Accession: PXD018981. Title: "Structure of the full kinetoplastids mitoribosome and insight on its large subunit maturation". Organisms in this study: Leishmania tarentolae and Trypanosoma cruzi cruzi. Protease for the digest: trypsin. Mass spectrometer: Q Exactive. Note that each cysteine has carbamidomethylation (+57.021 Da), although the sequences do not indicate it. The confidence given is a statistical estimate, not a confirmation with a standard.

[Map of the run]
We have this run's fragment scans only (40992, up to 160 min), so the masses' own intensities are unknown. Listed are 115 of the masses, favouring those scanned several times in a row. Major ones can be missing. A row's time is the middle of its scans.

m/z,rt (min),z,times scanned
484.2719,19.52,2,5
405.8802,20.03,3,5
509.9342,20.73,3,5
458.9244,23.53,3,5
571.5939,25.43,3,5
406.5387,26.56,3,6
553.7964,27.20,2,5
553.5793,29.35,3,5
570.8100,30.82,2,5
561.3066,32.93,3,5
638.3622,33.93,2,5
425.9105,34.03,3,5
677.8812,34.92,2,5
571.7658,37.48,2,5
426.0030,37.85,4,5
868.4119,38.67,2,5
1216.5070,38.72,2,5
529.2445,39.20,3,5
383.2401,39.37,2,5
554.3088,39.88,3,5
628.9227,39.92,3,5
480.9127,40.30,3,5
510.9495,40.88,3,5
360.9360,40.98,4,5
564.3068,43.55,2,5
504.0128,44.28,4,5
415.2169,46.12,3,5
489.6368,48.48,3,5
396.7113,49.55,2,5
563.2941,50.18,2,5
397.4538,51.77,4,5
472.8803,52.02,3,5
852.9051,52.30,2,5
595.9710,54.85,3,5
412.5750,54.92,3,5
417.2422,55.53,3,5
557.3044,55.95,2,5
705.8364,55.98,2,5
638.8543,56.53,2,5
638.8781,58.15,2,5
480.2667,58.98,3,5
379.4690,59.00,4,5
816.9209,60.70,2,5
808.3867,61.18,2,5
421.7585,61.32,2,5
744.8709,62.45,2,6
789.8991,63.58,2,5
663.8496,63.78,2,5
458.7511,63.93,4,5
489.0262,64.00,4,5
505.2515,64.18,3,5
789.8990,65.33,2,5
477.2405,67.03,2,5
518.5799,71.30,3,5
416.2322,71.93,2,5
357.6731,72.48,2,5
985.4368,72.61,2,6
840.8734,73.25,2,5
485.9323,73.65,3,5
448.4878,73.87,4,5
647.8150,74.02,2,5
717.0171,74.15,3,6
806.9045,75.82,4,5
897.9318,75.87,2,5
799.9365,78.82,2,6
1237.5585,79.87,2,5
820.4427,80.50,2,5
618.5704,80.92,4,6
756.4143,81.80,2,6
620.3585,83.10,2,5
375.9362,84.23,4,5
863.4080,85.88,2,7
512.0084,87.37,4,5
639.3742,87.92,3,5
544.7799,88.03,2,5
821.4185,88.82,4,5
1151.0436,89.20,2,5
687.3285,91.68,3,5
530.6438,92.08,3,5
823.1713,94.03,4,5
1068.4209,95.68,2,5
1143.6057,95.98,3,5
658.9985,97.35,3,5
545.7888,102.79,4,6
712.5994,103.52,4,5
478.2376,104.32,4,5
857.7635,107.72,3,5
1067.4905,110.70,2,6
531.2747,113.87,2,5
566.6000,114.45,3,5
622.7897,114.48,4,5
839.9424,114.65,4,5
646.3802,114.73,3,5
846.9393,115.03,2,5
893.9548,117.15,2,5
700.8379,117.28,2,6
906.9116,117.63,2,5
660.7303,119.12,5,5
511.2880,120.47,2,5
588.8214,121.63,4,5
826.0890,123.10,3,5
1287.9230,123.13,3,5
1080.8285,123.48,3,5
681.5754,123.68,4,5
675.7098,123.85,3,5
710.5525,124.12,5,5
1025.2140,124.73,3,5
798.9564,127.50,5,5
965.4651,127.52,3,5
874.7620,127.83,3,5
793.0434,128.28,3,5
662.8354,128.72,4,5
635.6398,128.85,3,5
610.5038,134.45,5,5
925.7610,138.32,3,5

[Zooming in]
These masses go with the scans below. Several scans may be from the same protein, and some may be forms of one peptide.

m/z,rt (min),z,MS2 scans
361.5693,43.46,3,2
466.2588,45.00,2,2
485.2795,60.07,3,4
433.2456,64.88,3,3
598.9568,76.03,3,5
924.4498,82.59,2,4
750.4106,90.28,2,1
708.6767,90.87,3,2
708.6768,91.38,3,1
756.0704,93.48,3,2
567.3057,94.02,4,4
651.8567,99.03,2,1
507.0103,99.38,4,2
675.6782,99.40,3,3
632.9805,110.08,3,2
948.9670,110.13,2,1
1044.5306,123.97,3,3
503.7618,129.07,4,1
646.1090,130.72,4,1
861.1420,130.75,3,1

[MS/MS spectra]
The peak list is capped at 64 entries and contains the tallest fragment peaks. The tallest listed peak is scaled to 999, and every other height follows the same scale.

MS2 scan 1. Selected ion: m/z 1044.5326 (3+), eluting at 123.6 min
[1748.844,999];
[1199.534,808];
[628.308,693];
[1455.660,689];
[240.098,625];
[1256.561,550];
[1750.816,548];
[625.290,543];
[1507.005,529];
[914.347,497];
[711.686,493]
Putative peptide: EQLQFVGSIGPKVPPVAGAGPAYQDEYGTR
Match confidence: 60%
Source protein: Uncharacterized protein (LtaPh_0508800, A0A640K953), if the peptide is right
Peaks accounted for: {"b2-H2O": 240.10, "y5": 625.29, "b5-H2O": 628.31, "y10": 1199.53, "y11": 1256.56, "y14": 1455.66, "y17": 1748.84}

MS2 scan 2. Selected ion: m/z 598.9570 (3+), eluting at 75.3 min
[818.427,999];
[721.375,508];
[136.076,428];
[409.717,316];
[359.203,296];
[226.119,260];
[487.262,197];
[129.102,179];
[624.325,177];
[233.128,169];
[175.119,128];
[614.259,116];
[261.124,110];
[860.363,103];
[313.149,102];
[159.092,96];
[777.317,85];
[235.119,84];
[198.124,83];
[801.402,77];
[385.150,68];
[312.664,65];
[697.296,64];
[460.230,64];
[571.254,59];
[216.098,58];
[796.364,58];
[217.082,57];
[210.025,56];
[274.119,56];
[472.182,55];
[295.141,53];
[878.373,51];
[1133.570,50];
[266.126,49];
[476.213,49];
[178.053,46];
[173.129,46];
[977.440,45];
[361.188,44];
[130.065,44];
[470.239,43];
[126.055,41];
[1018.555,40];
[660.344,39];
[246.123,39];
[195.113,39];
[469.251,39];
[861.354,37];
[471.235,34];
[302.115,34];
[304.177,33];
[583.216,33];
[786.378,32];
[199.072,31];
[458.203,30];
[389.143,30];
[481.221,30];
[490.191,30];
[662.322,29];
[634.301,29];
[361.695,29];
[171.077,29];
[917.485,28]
Putative peptide: YPQSWDTVPPHQPSR
Match confidence: 99%
Source protein: Uncharacterized protein (LtaPh_0508800, A0A640K953)
Peaks accounted for: {"immonium Y": 136.08, "immonium W": 159.09, "y1": 175.12, "internal PP": 195.11, "internal PQ-CO": 198.12, "internal DT-H2O": 199.07, "internal QS": 216.10, "internal DT": 217.08, "internal PQ": 226.12, "a2": 233.13, "internal PH": 235.12, "internal SW-CO": 246.12, "b2": 261.12, "internal HQ": 266.13, "internal SW": 274.12, "internal PQS-H2O": 295.14, "internal WD": 302.12, "y5 2+": 312.66, "internal PQS": 313.15, "y3": 359.20, "y6 2+": 361.19, "internal SWD": 389.14, "y7 2+": 409.72, "b4-H2O": 458.20, "internal PPHQ": 460.23, "y4-H2O": 469.25, "y4-NH3": 470.24, "b4": 476.21, "y4": 487.26, "internal SWDT": 490.19, "internal PQSWD": 614.26, "y5": 624.33, "y6": 721.38, "b6": 777.32, "y7-NH3": 801.40, "y7": 818.43, "b7-H2O": 860.36, "b7": 878.37, "y8": 917.49, "b8": 977.44, "y9": 1018.56, "y10": 1133.57}

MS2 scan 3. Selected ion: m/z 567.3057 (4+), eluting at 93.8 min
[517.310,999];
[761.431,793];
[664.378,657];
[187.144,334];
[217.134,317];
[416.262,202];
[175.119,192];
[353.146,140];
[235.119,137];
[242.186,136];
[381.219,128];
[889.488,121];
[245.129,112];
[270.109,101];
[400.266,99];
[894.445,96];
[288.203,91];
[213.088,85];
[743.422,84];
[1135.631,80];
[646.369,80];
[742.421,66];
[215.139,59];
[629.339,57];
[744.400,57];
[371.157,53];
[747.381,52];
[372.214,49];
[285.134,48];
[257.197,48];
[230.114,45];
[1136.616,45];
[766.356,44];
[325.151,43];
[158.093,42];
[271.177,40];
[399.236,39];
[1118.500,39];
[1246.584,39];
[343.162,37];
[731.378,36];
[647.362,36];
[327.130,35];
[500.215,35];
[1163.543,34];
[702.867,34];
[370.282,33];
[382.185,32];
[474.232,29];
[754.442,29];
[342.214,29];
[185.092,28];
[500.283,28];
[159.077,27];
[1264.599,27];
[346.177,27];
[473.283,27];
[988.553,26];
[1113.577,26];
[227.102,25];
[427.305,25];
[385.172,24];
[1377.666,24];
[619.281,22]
Putative peptide: IKKGPETPHFPDGTPFTQIR
Match confidence: 99%
Source protein: Uncharacterized protein (LtaPh_3205800, A0A640KQT1)
Peaks accounted for: {"y1-NH3": 158.09, "internal GT": 159.08, "y1": 175.12, "internal PD-CO": 185.09, "internal PD": 213.09, "internal FP-CO": 217.13, "internal PE": 227.10, "internal TQ": 230.11, "internal PH": 235.12, "b2": 242.19, "internal FP": 245.13, "internal KK": 257.20, "internal PDG": 270.11, "y2-NH3": 271.18, "internal HF": 285.13, "y2": 288.20, "internal TPF": 346.18, "b3": 370.28, "internal PDGT": 371.16, "y6-H2O 2+": 372.21, "y6 2+": 381.22, "internal PHF": 382.19, "internal GPET": 385.17, "y3-NH3": 399.24, "y3": 416.26, "b4": 427.31, "internal PFTQ": 474.23, "y4-NH3": 500.28, "y4": 517.31, "y5-H2O": 646.37, "y5": 664.38, "b13 2+": 702.87, "y6-H2O": 743.42, "y6-NH3": 744.40, "b7": 754.44, "y6": 761.43, "b9": 988.55, "y10-H2O": 1113.58, "b10": 1135.63}

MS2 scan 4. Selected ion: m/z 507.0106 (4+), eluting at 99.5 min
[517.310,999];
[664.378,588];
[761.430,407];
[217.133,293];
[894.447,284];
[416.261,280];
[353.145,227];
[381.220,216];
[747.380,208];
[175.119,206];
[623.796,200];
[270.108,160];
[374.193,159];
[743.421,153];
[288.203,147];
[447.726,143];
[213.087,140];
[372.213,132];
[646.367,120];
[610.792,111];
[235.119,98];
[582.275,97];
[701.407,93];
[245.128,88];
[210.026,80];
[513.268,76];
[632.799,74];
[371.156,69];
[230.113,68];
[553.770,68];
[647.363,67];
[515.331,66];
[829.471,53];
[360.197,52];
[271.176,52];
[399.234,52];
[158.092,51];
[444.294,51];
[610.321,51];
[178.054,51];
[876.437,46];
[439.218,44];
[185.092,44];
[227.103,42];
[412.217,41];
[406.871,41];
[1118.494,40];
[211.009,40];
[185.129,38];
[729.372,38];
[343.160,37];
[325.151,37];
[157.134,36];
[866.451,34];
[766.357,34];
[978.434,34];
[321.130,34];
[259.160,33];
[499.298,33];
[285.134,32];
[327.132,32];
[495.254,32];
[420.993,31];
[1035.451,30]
Against scan 3, the neutral mass is about 241.18 Da lighter. Shared peaks include scan 3's y1, y2, y3, y4, y5, y6 and y6 2+. Moved by the same mass, divided by the ion's charge: that scan's b7 to 513.27 (b5 here), b9 to 747.38 (b7 here), b10 to 894.45 (b8 here), b13 2+ to 582.28 (b11 2+ here).
Putative peptide: KGPETPHFPDGTPFTQIR
Match confidence: 99%
Source protein: Uncharacterized protein (LtaPh_3205800, A0A640KQT1)
Peaks accounted for: {"y1-NH3": 158.09, "y1": 175.12, "internal PD-CO": 185.09, "internal PD": 213.09, "internal FP-CO": 217.13, "internal PE": 227.10, "internal TQ": 230.11, "internal PH": 235.12, "internal FP": 245.13, "y4 2+": 259.16, "internal PDG": 270.11, "y2-NH3": 271.18, "internal HF": 285.13, "y2": 288.20, "internal PDGT": 371.16, "y6-H2O 2+": 372.21, "b7 2+": 374.19, "y6 2+": 381.22, "y3-NH3": 399.23, "b4": 412.22, "y3": 416.26, "b8-NH3 2+": 439.22, "b8 2+": 447.73, "b5-H2O": 495.25, "y4-H2O": 499.30, "b5": 513.27, "y4": 517.31, "b10 2+": 553.77, "b11 2+": 582.28, "b6": 610.32, "b12-H2O 2+": 623.80, "b12 2+": 632.80, "y5-H2O": 646.37, "y5": 664.38, "b7-H2O": 729.37, "y6-H2O": 743.42, "b7": 747.38, "y6": 761.43, "a8": 866.45, "b8-H2O": 876.44, "b8": 894.45}

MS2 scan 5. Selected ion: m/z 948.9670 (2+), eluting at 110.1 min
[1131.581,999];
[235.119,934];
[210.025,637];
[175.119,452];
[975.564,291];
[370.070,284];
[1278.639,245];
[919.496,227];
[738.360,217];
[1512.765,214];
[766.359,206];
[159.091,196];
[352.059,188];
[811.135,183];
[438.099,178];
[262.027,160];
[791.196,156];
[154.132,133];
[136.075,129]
Putative peptide: GPETPHFPDGTPFTQIR
Match confidence: 90%
Source protein: Uncharacterized protein (LtaPh_3205800, A0A640KQT1)
Peaks accounted for: {"y1": 175.12, "a7": 738.36, "b7": 766.36, "y8": 919.50, "y10": 1131.58, "y11": 1278.64, "y13": 1512.77}

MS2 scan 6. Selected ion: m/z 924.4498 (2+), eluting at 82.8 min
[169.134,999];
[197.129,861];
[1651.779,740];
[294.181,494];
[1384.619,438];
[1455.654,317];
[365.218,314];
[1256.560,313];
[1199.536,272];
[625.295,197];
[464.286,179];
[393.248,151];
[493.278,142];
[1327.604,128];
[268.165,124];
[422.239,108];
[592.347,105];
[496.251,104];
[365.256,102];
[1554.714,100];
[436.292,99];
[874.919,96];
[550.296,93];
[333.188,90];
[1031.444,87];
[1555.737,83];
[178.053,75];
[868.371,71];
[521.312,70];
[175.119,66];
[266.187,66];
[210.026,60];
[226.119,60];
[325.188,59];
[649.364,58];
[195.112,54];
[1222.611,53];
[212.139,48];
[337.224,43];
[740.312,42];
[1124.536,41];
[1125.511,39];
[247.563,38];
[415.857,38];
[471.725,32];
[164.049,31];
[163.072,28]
Putative peptide: VPPVAGAGPAYQDEYGTR
Match confidence: 99%
Source protein: Uncharacterized protein (LtaPh_0508800, A0A640K953)
Peaks accounted for: {"a2": 169.13, "y1": 175.12, "internal PP": 195.11, "b2": 197.13, "internal AGP": 226.12, "a3": 266.19, "internal PVA": 268.17, "b3": 294.18, "internal PVAG": 325.19, "y3": 333.19, "internal PPVA": 365.22, "a4": 365.26, "b4": 393.25, "internal PPVAG": 422.24, "a5": 436.29, "b5": 464.29, "internal PPVAGA": 493.28, "y4": 496.25, "b6": 521.31, "b7": 592.35, "y5": 625.30, "b8": 649.36, "y6": 740.31, "y7": 868.37, "y17 2+": 874.92, "y8": 1031.44, "y10": 1199.54, "y11": 1256.56, "y12": 1327.60, "y13": 1384.62, "y14": 1455.65, "y15": 1554.71, "b16-NH3": 1555.74, "y16": 1651.78}

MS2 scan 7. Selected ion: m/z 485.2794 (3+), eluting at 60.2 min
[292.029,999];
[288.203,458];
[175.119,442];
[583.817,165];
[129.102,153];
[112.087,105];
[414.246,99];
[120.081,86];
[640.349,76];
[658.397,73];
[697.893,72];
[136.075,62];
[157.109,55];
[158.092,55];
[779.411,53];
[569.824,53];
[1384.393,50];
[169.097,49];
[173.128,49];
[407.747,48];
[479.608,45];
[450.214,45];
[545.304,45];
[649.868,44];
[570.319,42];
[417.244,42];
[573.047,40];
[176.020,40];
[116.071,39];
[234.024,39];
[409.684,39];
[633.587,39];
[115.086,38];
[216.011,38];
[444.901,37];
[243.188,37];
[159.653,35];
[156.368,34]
Putative peptide: RAVSPERLQELR
Match confidence: 99%
Source protein: Uncharacterized protein (LtaPh_0508800, A0A640K953)
Peaks accounted for: {"immonium R-NH3": 112.09, "y1-H2O": 157.11, "y1-NH3": 158.09, "y1": 175.12, "y2": 288.20, "y6 2+": 407.75, "b4": 414.25, "y3": 417.24, "p-NH3 3+": 479.61, "y4": 545.30, "b10 2+": 583.82, "b6": 640.35, "b7-NH3": 779.41}

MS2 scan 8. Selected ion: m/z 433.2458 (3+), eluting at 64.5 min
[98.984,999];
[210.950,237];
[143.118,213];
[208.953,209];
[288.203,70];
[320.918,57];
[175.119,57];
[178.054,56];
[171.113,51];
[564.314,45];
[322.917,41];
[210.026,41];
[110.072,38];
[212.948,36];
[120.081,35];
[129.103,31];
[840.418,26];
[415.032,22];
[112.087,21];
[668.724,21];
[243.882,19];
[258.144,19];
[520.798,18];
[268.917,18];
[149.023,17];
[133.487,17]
Compared with scan 7, the neutral mass is about 156.10 Da lighter. Shared peaks include that scan's y1 and y2. Shifted by that mass: scan 7's b4 to 258.14 (b3 here).
Putative peptide: AVSPERLQELR
Match confidence: 90%
Source protein: Uncharacterized protein (LtaPh_0508800, A0A640K953)
Peaks accounted for: {"immonium R-NH3": 112.09, "a2": 143.12, "b2": 171.11, "y1": 175.12, "b3": 258.14, "y2": 288.20, "y8 2+": 520.80, "y9 2+": 564.31}

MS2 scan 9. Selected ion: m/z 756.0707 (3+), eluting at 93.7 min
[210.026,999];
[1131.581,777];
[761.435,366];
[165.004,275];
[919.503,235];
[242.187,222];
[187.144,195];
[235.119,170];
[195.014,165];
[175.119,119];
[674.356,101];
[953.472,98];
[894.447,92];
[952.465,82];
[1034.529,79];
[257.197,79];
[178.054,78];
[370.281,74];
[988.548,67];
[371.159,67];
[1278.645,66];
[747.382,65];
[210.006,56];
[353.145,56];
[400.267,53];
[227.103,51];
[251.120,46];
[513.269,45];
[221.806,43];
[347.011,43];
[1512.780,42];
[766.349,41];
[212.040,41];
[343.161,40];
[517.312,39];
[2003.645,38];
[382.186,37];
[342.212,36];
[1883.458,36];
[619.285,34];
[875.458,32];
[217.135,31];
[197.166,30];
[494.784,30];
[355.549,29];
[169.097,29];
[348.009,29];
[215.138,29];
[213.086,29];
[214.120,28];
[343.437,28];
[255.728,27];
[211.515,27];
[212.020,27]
Same neutral mass as scan 3, at another charge and at about the same time. The peaks in common include that scan's b2, b3, b9, y1, y4 and y6.
Putative peptide: IKKGPETPHFPDGTPFTQIR
Match confidence: 99%
Source protein: Uncharacterized protein (LtaPh_3205800, A0A640KQT1)
Peaks accounted for: {"y1": 175.12, "b2": 242.19, "b3": 370.28, "internal PDGT": 371.16, "internal PHF": 382.19, "b9 2+": 494.78, "y4": 517.31, "b12 2+": 674.36, "y6": 761.44, "b16 2+": 875.46, "y8": 919.50, "b9": 988.55, "y9": 1034.53, "y10": 1131.58, "y11": 1278.65, "y13": 1512.78}

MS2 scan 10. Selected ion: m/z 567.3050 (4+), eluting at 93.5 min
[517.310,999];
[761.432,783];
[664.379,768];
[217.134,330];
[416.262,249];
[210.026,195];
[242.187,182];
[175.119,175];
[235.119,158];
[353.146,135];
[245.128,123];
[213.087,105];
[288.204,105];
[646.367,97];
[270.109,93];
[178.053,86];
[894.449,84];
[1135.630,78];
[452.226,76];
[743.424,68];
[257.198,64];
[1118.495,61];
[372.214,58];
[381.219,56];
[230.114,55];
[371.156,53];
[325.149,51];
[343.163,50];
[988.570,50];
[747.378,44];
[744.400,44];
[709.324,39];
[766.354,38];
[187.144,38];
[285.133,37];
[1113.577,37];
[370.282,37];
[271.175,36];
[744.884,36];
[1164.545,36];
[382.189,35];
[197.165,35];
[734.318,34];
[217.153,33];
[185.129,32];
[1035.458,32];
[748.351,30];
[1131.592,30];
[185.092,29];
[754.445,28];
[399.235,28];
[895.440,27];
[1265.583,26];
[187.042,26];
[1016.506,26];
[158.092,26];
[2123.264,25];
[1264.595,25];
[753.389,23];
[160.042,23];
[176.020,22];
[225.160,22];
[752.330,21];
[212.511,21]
Same neutral mass as scan 9, at another charge and at about the same time. Shared peaks include that scan's b2, b3, y1, y4 and y6.
Putative peptide: IKKGPETPHFPDGTPFTQIR
Match confidence: 99%
Source protein: Uncharacterized protein (LtaPh_3205800, A0A640KQT1)
Peaks accounted for: {"y1-NH3": 158.09, "y1": 175.12, "internal PD-CO": 185.09, "internal PD": 213.09, "internal FP-CO": 217.13, "b2-NH3": 225.16, "internal TQ": 230.11, "internal PH": 235.12, "b2": 242.19, "internal FP": 245.13, "internal KK": 257.20, "internal PDG": 270.11, "y2-NH3": 271.18, "internal HF": 285.13, "y2": 288.20, "b3": 370.28, "internal PDGT": 371.16, "y6-H2O 2+": 372.21, "y6 2+": 381.22, "internal PHF": 382.19, "y3-NH3": 399.24, "y3": 416.26, "y4": 517.31, "y5-H2O": 646.37, "y5": 664.38, "y6-H2O": 743.42, "y6-NH3": 744.40, "b14-NH3 2+": 744.88, "b14 2+": 753.39, "b7": 754.45, "y6": 761.43, "y10-H2O": 1113.58, "b10": 1135.63}

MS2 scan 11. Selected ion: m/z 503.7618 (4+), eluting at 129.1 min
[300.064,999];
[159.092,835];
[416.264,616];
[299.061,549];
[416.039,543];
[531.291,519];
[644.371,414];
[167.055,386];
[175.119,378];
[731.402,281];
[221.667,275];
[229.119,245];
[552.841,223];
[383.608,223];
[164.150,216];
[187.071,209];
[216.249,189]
Putative peptide: RKPWFDHQWSLDLQR
Match confidence: 90%
Source protein: Uncharacterized protein (LtaPh_3205800, A0A640KQT1)
Peaks accounted for: {"immonium W": 159.09, "y1": 175.12, "internal LD": 229.12, "y3": 416.26, "y4": 531.29, "y5": 644.37, "y6": 731.40}

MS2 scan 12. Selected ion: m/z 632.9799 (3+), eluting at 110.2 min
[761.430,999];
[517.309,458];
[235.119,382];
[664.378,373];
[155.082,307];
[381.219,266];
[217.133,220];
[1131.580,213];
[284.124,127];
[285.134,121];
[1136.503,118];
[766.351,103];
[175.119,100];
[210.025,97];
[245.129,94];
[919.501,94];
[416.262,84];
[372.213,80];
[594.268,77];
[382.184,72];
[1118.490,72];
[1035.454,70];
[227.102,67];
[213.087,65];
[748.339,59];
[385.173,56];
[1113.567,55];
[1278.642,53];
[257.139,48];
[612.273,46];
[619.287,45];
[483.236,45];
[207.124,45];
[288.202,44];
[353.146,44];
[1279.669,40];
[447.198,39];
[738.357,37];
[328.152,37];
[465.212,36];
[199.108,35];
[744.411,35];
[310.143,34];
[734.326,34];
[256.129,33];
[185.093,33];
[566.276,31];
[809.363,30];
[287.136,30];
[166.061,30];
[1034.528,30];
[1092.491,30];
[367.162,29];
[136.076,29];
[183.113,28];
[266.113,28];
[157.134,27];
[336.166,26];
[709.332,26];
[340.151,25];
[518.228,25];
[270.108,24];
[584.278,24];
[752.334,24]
Same neutral mass as scan 5, in a different charge state and at about the same time. Shared peaks include scan 5's b7, y1, y8, y10 and y11.
Putative peptide: GPETPHFPDGTPFTQIR
Match confidence: 99%
Source protein: Uncharacterized protein (LtaPh_3205800, A0A640KQT1)
Peaks accounted for: {"b2": 155.08, "y1": 175.12, "internal PD-CO": 185.09, "internal TP": 199.11, "internal PH-CO": 207.12, "internal PD": 213.09, "internal FP-CO": 217.13, "internal PE": 227.10, "internal PH": 235.12, "internal FP": 245.13, "a3": 256.13, "internal HF-CO": 257.14, "b3-H2O": 266.11, "internal PDG": 270.11, "b3": 284.12, "internal HF": 285.13, "y2": 288.20, "b6 2+": 310.14, "internal PET": 328.15, "internal TPH": 336.17, "b4-H2O": 367.16, "y6-H2O 2+": 372.21, "y6 2+": 381.22, "b4": 385.17, "y3": 416.26, "internal ETPH": 465.21, "internal TPHF": 483.24, "y4": 517.31, "b10 2+": 518.23, "internal PHFPD": 594.27, "b6": 619.29, "y5": 664.38, "internal PETPHF": 709.33, "a7": 738.36, "y6-NH3": 744.41, "b7-H2O": 748.34, "y6": 761.43, "b7": 766.35, "y8": 919.50, "y9": 1034.53, "b10": 1035.45, "y10-H2O": 1113.57, "b11-H2O": 1118.49, "y10": 1131.58, "b11": 1136.50, "y11": 1278.64}

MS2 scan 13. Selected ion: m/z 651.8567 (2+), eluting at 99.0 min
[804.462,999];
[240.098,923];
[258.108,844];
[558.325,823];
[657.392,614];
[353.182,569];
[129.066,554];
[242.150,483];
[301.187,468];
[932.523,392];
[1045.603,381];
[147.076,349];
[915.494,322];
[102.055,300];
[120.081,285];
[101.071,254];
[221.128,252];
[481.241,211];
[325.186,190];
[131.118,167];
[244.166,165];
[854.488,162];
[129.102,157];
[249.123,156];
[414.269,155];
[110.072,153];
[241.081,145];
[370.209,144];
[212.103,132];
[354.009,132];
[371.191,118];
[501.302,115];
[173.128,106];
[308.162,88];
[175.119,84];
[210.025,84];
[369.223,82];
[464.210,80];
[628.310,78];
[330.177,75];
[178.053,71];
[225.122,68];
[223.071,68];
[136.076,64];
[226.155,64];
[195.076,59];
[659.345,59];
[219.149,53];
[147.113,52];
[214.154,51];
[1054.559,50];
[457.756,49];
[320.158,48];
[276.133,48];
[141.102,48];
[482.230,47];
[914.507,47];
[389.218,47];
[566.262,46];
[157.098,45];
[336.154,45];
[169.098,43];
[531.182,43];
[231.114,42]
Putative peptide: EQLQFVGSIGPK
Match confidence: 99%
Source protein: Uncharacterized protein (LtaPh_0508800, A0A640K953)
Peaks accounted for: {"immonium Q": 101.07, "a1": 102.06, "immonium F": 120.08, "y1-H2O": 129.10, "y1": 147.11, "internal VG": 157.10, "internal QL-CO": 214.15, "y2-H2O": 226.16, "b2-H2O": 240.10, "b2-NH3": 241.08, "internal QL": 242.15, "y2": 244.17, "b2": 258.11, "internal QF": 276.13, "y3": 301.19, "b3-H2O": 353.18, "internal QLQ": 370.21, "b3": 371.19, "internal LQF": 389.22, "y4": 414.27, "y9-H2O 2+": 457.76, "b4-H2O": 481.24, "y5": 501.30, "y6": 558.33, "b5-H2O": 628.31, "y7": 657.39, "y8": 804.46, "y9-H2O": 914.51, "y9-NH3": 915.49, "y9": 932.52, "y10": 1045.60}

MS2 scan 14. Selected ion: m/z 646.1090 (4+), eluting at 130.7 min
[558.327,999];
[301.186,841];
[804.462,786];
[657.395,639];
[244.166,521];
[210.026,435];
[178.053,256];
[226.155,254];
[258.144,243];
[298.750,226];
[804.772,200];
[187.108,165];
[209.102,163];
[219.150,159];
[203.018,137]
Against scan 13, the neutral mass is about 1278.71 Da heavier. Shared peaks include that scan's y2, y3, y6, y7 and y8.
Putative peptide: AVSPERLQELREQLQFVGSIGPK
Match confidence: 90%
Source protein: Uncharacterized protein (LtaPh_0508800, A0A640K953)
Peaks accounted for: {"internal VS": 187.11, "y2-H2O": 226.16, "y2": 244.17, "b3": 258.14, "y3": 301.19, "y6": 558.33, "y7": 657.40, "y8": 804.46}

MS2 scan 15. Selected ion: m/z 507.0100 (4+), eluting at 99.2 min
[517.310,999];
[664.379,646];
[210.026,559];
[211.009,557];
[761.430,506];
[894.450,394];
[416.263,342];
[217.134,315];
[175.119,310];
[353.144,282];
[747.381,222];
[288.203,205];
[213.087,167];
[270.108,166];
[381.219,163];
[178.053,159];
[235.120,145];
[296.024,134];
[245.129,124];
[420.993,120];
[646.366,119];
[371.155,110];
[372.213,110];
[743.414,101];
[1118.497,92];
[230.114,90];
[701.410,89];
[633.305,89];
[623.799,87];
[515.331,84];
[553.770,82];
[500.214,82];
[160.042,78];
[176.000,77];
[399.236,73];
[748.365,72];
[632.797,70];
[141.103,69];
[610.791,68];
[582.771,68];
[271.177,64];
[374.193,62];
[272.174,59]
The same precursor as scan 4 and at about the same time. The peaks in common include scan 4's b12 2+, y1, y2, y3, y4, y5, y6 and y6 2+.
Putative peptide: KGPETPHFPDGTPFTQIR
Match confidence: 99%
Source protein: Uncharacterized protein (LtaPh_3205800, A0A640KQT1)
Peaks accounted for: {"y1": 175.12, "internal PD": 213.09, "internal FP-CO": 217.13, "internal TQ": 230.11, "internal PH": 235.12, "internal FP": 245.13, "internal PDG": 270.11, "y2-NH3": 271.18, "y2": 288.20, "internal PDGT": 371.16, "y6-H2O 2+": 372.21, "b7 2+": 374.19, "y6 2+": 381.22, "y3-NH3": 399.24, "y3": 416.26, "y4": 517.31, "b10 2+": 553.77, "b12-H2O 2+": 623.80, "b12 2+": 632.80, "y5-H2O": 646.37, "y5": 664.38, "y6-H2O": 743.41, "b7": 747.38, "y13-NH3 2+": 748.37, "y6": 761.43, "b8": 894.45}

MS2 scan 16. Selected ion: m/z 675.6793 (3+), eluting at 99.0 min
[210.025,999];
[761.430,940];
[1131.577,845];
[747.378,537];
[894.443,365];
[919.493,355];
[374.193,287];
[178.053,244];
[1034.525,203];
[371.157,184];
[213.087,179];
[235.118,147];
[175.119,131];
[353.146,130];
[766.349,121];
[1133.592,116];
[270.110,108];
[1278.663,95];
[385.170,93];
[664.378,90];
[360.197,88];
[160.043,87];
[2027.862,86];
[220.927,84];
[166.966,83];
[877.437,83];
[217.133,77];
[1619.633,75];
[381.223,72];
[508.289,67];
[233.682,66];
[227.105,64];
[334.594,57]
The same neutral mass as scan 4, in a different charge state. Recurring here: scan 4's b7, b7 2+, b8, y1, y5, y6 and y6 2+.
Putative peptide: KGPETPHFPDGTPFTQIR
Match confidence: 90%
Source protein: Uncharacterized protein (LtaPh_3205800, A0A640KQT1)
Peaks accounted for: {"y1": 175.12, "internal PD": 213.09, "internal PH": 235.12, "internal PDG": 270.11, "internal PDGT": 371.16, "b7 2+": 374.19, "y6 2+": 381.22, "internal GPET": 385.17, "y5": 664.38, "b7": 747.38, "y6": 761.43, "b8": 894.44, "y8": 919.49, "y9": 1034.53, "y10": 1131.58}

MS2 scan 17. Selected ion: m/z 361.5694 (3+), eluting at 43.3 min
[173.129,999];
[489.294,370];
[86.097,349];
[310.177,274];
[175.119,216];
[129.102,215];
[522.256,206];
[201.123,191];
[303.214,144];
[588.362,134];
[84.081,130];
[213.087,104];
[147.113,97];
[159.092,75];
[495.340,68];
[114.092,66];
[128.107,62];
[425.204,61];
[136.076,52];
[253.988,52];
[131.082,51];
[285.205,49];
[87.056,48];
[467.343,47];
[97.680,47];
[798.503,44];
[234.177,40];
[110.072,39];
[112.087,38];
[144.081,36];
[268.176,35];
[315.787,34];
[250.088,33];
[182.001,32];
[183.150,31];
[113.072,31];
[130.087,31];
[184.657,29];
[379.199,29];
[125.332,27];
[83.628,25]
Putative peptide: RKPLVWKR
Match confidence: 99%
Source protein: Uncharacterized protein (LtaPh_3205800, A0A640KQT1)
Peaks accounted for: {"immonium K-NH3": 84.08, "immonium L/I": 86.10, "immonium R-NH3": 112.09, "immonium W": 159.09, "y1": 175.12, "b2-NH3": 268.18, "b2": 285.21, "y2": 303.21, "a4": 467.34, "y3": 489.29, "b4": 495.34, "y4": 588.36, "y6": 798.50}

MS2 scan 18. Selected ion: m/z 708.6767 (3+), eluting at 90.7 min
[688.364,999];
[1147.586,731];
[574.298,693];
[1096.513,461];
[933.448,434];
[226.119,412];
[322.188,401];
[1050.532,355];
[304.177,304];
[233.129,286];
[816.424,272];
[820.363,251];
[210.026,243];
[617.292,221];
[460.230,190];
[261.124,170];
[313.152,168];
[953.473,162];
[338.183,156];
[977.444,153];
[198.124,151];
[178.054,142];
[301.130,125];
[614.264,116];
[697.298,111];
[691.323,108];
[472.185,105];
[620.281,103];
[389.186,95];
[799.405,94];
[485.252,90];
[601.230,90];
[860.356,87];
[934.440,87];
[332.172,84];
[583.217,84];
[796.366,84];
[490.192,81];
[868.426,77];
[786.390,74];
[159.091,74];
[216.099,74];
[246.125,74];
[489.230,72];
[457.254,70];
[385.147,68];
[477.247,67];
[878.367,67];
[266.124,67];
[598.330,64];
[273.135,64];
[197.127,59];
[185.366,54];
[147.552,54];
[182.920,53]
Against scan 2, this peptide measures about 329.16 Da heavier. Recurring here: scan 2's b2, b7 and b8. Shifted by that mass, divided by the ion's charge: that scan's y3 to 688.36 (y6 here), y4 to 816.42 (y7 here), y5 to 953.47 (y8 here), y5 2+ to 477.25 (y8 2+ here), y6 to 1050.53 (y9 here).
Putative peptide: YPQSWDTVPPHQPSRSEI
Match confidence: 90%
Source protein: Uncharacterized protein (LtaPh_0508800, A0A640K953)
Peaks accounted for: {"immonium W": 159.09, "internal VP": 197.13, "internal PQ-CO": 198.12, "internal QS": 216.10, "internal PQ": 226.12, "a2": 233.13, "b2": 261.12, "internal HQ": 266.12, "internal PQS": 313.15, "internal PPH": 332.17, "b3": 389.19, "internal PPHQ": 460.23, "y8 2+": 477.25, "internal SWDT": 490.19, "y10 2+": 574.30, "y6": 688.36, "y7-NH3": 799.41, "y7": 816.42, "b7-H2O": 860.36, "y15 2+": 868.43, "b7": 878.37, "y8": 953.47, "b8": 977.44, "y9": 1050.53, "y10": 1147.59}

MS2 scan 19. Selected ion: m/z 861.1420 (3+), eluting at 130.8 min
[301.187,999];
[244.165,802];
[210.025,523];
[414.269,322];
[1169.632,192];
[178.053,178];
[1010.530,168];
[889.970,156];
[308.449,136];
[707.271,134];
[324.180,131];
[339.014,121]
Compared with scan 13, this peptide measures about 1278.71 Da heavier. Recurring here: scan 13's y2, y3 and y4.
Putative peptide: AVSPERLQELREQLQFVGSIGPK
Match confidence: 60%
Source protein: Uncharacterized protein (LtaPh_0508800, A0A640K953), if the peptide is right
Peaks accounted for: {"y2": 244.17, "y3": 301.19, "y4": 414.27, "b9": 1010.53, "b21 2+": 1169.63}

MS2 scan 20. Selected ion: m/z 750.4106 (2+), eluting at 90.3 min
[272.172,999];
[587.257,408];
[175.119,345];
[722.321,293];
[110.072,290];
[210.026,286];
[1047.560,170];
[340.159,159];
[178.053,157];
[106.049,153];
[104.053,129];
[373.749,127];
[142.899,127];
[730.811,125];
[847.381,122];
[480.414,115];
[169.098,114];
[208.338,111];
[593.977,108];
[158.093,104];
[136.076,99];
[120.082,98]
Putative peptide: no peptide assigned

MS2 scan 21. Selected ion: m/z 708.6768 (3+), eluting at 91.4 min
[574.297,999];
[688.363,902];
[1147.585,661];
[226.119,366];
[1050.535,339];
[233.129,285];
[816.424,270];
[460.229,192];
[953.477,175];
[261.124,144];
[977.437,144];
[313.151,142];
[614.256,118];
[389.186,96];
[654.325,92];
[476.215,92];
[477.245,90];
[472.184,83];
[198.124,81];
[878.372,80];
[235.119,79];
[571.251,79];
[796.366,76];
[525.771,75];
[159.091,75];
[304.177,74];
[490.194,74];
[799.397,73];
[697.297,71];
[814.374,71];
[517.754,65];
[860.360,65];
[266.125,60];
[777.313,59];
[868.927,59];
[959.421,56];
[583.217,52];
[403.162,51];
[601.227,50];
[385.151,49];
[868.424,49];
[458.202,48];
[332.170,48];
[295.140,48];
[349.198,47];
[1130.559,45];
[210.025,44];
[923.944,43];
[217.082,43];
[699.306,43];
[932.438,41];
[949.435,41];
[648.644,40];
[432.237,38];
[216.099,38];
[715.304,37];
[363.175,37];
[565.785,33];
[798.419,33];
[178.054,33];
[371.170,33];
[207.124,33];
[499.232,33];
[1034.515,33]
The same precursor as scan 18. Shared peaks include scan 18's y6, y7, y8, y8 2+, y9, y10, y10 2+ and y15 2+.
Putative peptide: YPQSWDTVPPHQPSRSEI
Match confidence: 99%
Source protein: Uncharacterized protein (LtaPh_0508800, A0A640K953)
Peaks accounted for: {"immonium W": 159.09, "internal PQ-CO": 198.12, "internal PH-CO": 207.12, "internal QS": 216.10, "internal DT": 217.08, "internal PQ": 226.12, "a2": 233.13, "internal PH": 235.12, "b2": 261.12, "internal HQ": 266.13, "internal PQS-H2O": 295.14, "internal PQS": 313.15, "internal PPH": 332.17, "internal PHQ": 363.18, "b3-H2O": 371.17, "internal WDT-H2O": 385.15, "b3": 389.19, "internal WDT": 403.16, "b4-H2O": 458.20, "internal PPHQ": 460.23, "b4": 476.22, "y8 2+": 477.25, "internal SWDT": 490.19, "internal PQSW": 499.23, "y9 2+": 525.77, "y10-NH3 2+": 565.79, "y10 2+": 574.30, "internal PQSWD": 614.26, "y17 3+": 654.33, "y6": 688.36, "internal PQSWDT": 715.30, "b6": 777.31, "y7-H2O": 798.42, "y7-NH3": 799.40, "y7": 816.42, "b7-H2O": 860.36, "y15 2+": 868.42, "y15 2+ M+1": 868.93, "b7": 878.37, "b16 2+": 932.44, "y8": 953.48, "b8-H2O": 959.42, "b8": 977.44, "y9": 1050.54, "y10-NH3": 1130.56, "y10": 1147.59}

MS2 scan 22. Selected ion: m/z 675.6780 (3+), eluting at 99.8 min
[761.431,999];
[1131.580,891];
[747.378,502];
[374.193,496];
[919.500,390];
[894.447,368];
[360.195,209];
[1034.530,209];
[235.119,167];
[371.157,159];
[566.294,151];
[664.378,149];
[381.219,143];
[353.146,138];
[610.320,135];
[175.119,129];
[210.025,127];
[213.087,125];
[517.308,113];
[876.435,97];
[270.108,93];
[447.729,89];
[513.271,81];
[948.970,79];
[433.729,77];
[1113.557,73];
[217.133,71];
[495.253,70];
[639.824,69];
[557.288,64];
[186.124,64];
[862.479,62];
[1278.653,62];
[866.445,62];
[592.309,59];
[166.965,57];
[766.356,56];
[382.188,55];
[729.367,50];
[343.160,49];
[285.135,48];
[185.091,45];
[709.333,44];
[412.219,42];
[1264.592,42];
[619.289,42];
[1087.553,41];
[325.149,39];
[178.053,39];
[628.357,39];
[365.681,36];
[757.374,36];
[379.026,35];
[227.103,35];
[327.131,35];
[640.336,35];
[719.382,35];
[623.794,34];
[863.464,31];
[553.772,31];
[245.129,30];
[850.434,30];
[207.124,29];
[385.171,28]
Same neutral mass as scan 4, at another charge and at about the same time. Recurring here: that scan's b8, b8 2+, b10 2+, y1, y4, y5, y6 and y6 2+.
Putative peptide: KGPETPHFPDGTPFTQIR
Match confidence: 99%
Source protein: Uncharacterized protein (LtaPh_3205800, A0A640KQT1)
Peaks accounted for: {"y1": 175.12, "internal PD-CO": 185.09, "b2": 186.12, "internal PH-CO": 207.12, "internal PD": 213.09, "internal FP-CO": 217.13, "internal PE": 227.10, "internal PH": 235.12, "internal FP": 245.13, "internal PDG": 270.11, "internal HF": 285.14, "b7-NH3 2+": 365.68, "internal PDGT": 371.16, "b7 2+": 374.19, "y6 2+": 381.22, "internal PHF": 382.19, "internal GPET": 385.17, "b4": 412.22, "b8 2+": 447.73, "b5-H2O": 495.25, "b5": 513.27, "y4": 517.31, "b10 2+": 553.77, "y10-H2O 2+": 557.29, "y10 2+": 566.29, "b6-H2O": 592.31, "b6": 610.32, "b12-H2O 2+": 623.79, "y11 2+": 639.82, "y5": 664.38, "internal PETPHF": 709.33, "a7": 719.38, "b7-H2O": 729.37, "b7": 747.38, "y6": 761.43, "y7": 862.48, "b8-H2O": 876.44, "b8": 894.45, "y8": 919.50, "y17 2+": 948.97, "y9": 1034.53, "y10": 1131.58, "b12": 1264.59, "y11": 1278.65}

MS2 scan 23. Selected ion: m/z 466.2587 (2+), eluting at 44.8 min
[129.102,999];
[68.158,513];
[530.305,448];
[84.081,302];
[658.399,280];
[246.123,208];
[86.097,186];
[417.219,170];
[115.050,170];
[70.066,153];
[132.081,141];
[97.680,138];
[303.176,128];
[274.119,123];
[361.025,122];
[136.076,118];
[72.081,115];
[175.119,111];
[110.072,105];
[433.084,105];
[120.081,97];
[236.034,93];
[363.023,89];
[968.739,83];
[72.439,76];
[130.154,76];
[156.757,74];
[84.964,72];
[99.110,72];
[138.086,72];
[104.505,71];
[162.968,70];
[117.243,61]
Putative peptide: SWKINAGR
Match confidence: 95%
Source protein: Uncharacterized protein (LtaPh_3205800, A0A640KQT1)
Peaks accounted for: {"immonium K-NH3": 84.08, "immonium L/I": 86.10, "y1": 175.12, "a2": 246.12, "b2": 274.12, "y3": 303.18, "y4": 417.22, "y5": 530.31, "y6": 658.40}

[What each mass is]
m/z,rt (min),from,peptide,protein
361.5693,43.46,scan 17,RKPLVWKR,Uncharacterized protein (A0A640KQT1)
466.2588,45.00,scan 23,SWKINAGR,Uncharacterized protein (A0A640KQT1)
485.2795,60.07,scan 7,RAVSPERLQELR,Uncharacterized protein (A0A640K953)
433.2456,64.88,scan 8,AVSPERLQELR,Uncharacterized protein (A0A640K953)
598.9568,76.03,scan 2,YPQSWDTVPPHQPSR,Uncharacterized protein (A0A640K953)
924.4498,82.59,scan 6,VPPVAGAGPAYQDEYGTR,Uncharacterized protein (A0A640K953)
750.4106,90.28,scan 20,unlabelled,-
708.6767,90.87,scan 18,YPQSWDTVPPHQPSRSEI,Uncharacterized protein (A0A640K953)
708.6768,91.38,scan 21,YPQSWDTVPPHQPSRSEI,Uncharacterized protein (A0A640K953)
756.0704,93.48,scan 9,IKKGPETPHFPDGTPFTQIR,Uncharacterized protein (A0A640KQT1)
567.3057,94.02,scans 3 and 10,IKKGPETPHFPDGTPFTQIR,Uncharacterized protein (A0A640KQT1)
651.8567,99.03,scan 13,EQLQFVGSIGPK,Uncharacterized protein (A0A640K953)
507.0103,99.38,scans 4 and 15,KGPETPHFPDGTPFTQIR,Uncharacterized protein (A0A640KQT1)
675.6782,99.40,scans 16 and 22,KGPETPHFPDGTPFTQIR,Uncharacterized protein (A0A640KQT1)
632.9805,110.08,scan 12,GPETPHFPDGTPFTQIR,Uncharacterized protein (A0A640KQT1)
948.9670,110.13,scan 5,GPETPHFPDGTPFTQIR,Uncharacterized protein (A0A640KQT1)
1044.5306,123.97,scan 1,EQLQFVGSIGPKVPPVAGAGPAYQDEYGTR (uncertain),"Uncharacterized protein (A0A640K953), if the peptide is right"
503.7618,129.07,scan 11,RKPWFDHQWSLDLQR,Uncharacterized protein (A0A640KQT1)
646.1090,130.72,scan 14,AVSPERLQELREQLQFVGSIGPK,Uncharacterized protein (A0A640K953)
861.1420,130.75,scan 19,AVSPERLQELREQLQFVGSIGPK (uncertain),"Uncharacterized protein (A0A640K953), if the peptide is right"

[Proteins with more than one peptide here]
- Scans 2, 6, 7, 8, 13, 14, 18 and 21: 7 peptides of Uncharacterized protein (LtaPh_0508800, A0A640K953). These scans cover residues 92-133 and 138-155 of its 155 residues. Scans 1 and 19 may belong here too.
- Scans 3, 4, 5, 9, 10, 11, 12, 15, 16, 17, 22 and 23: 6 peptides of Uncharacterized protein (LtaPh_3205800, A0A640KQT1). These scans cover residues 71-113 and 122-129 of its 145 residues.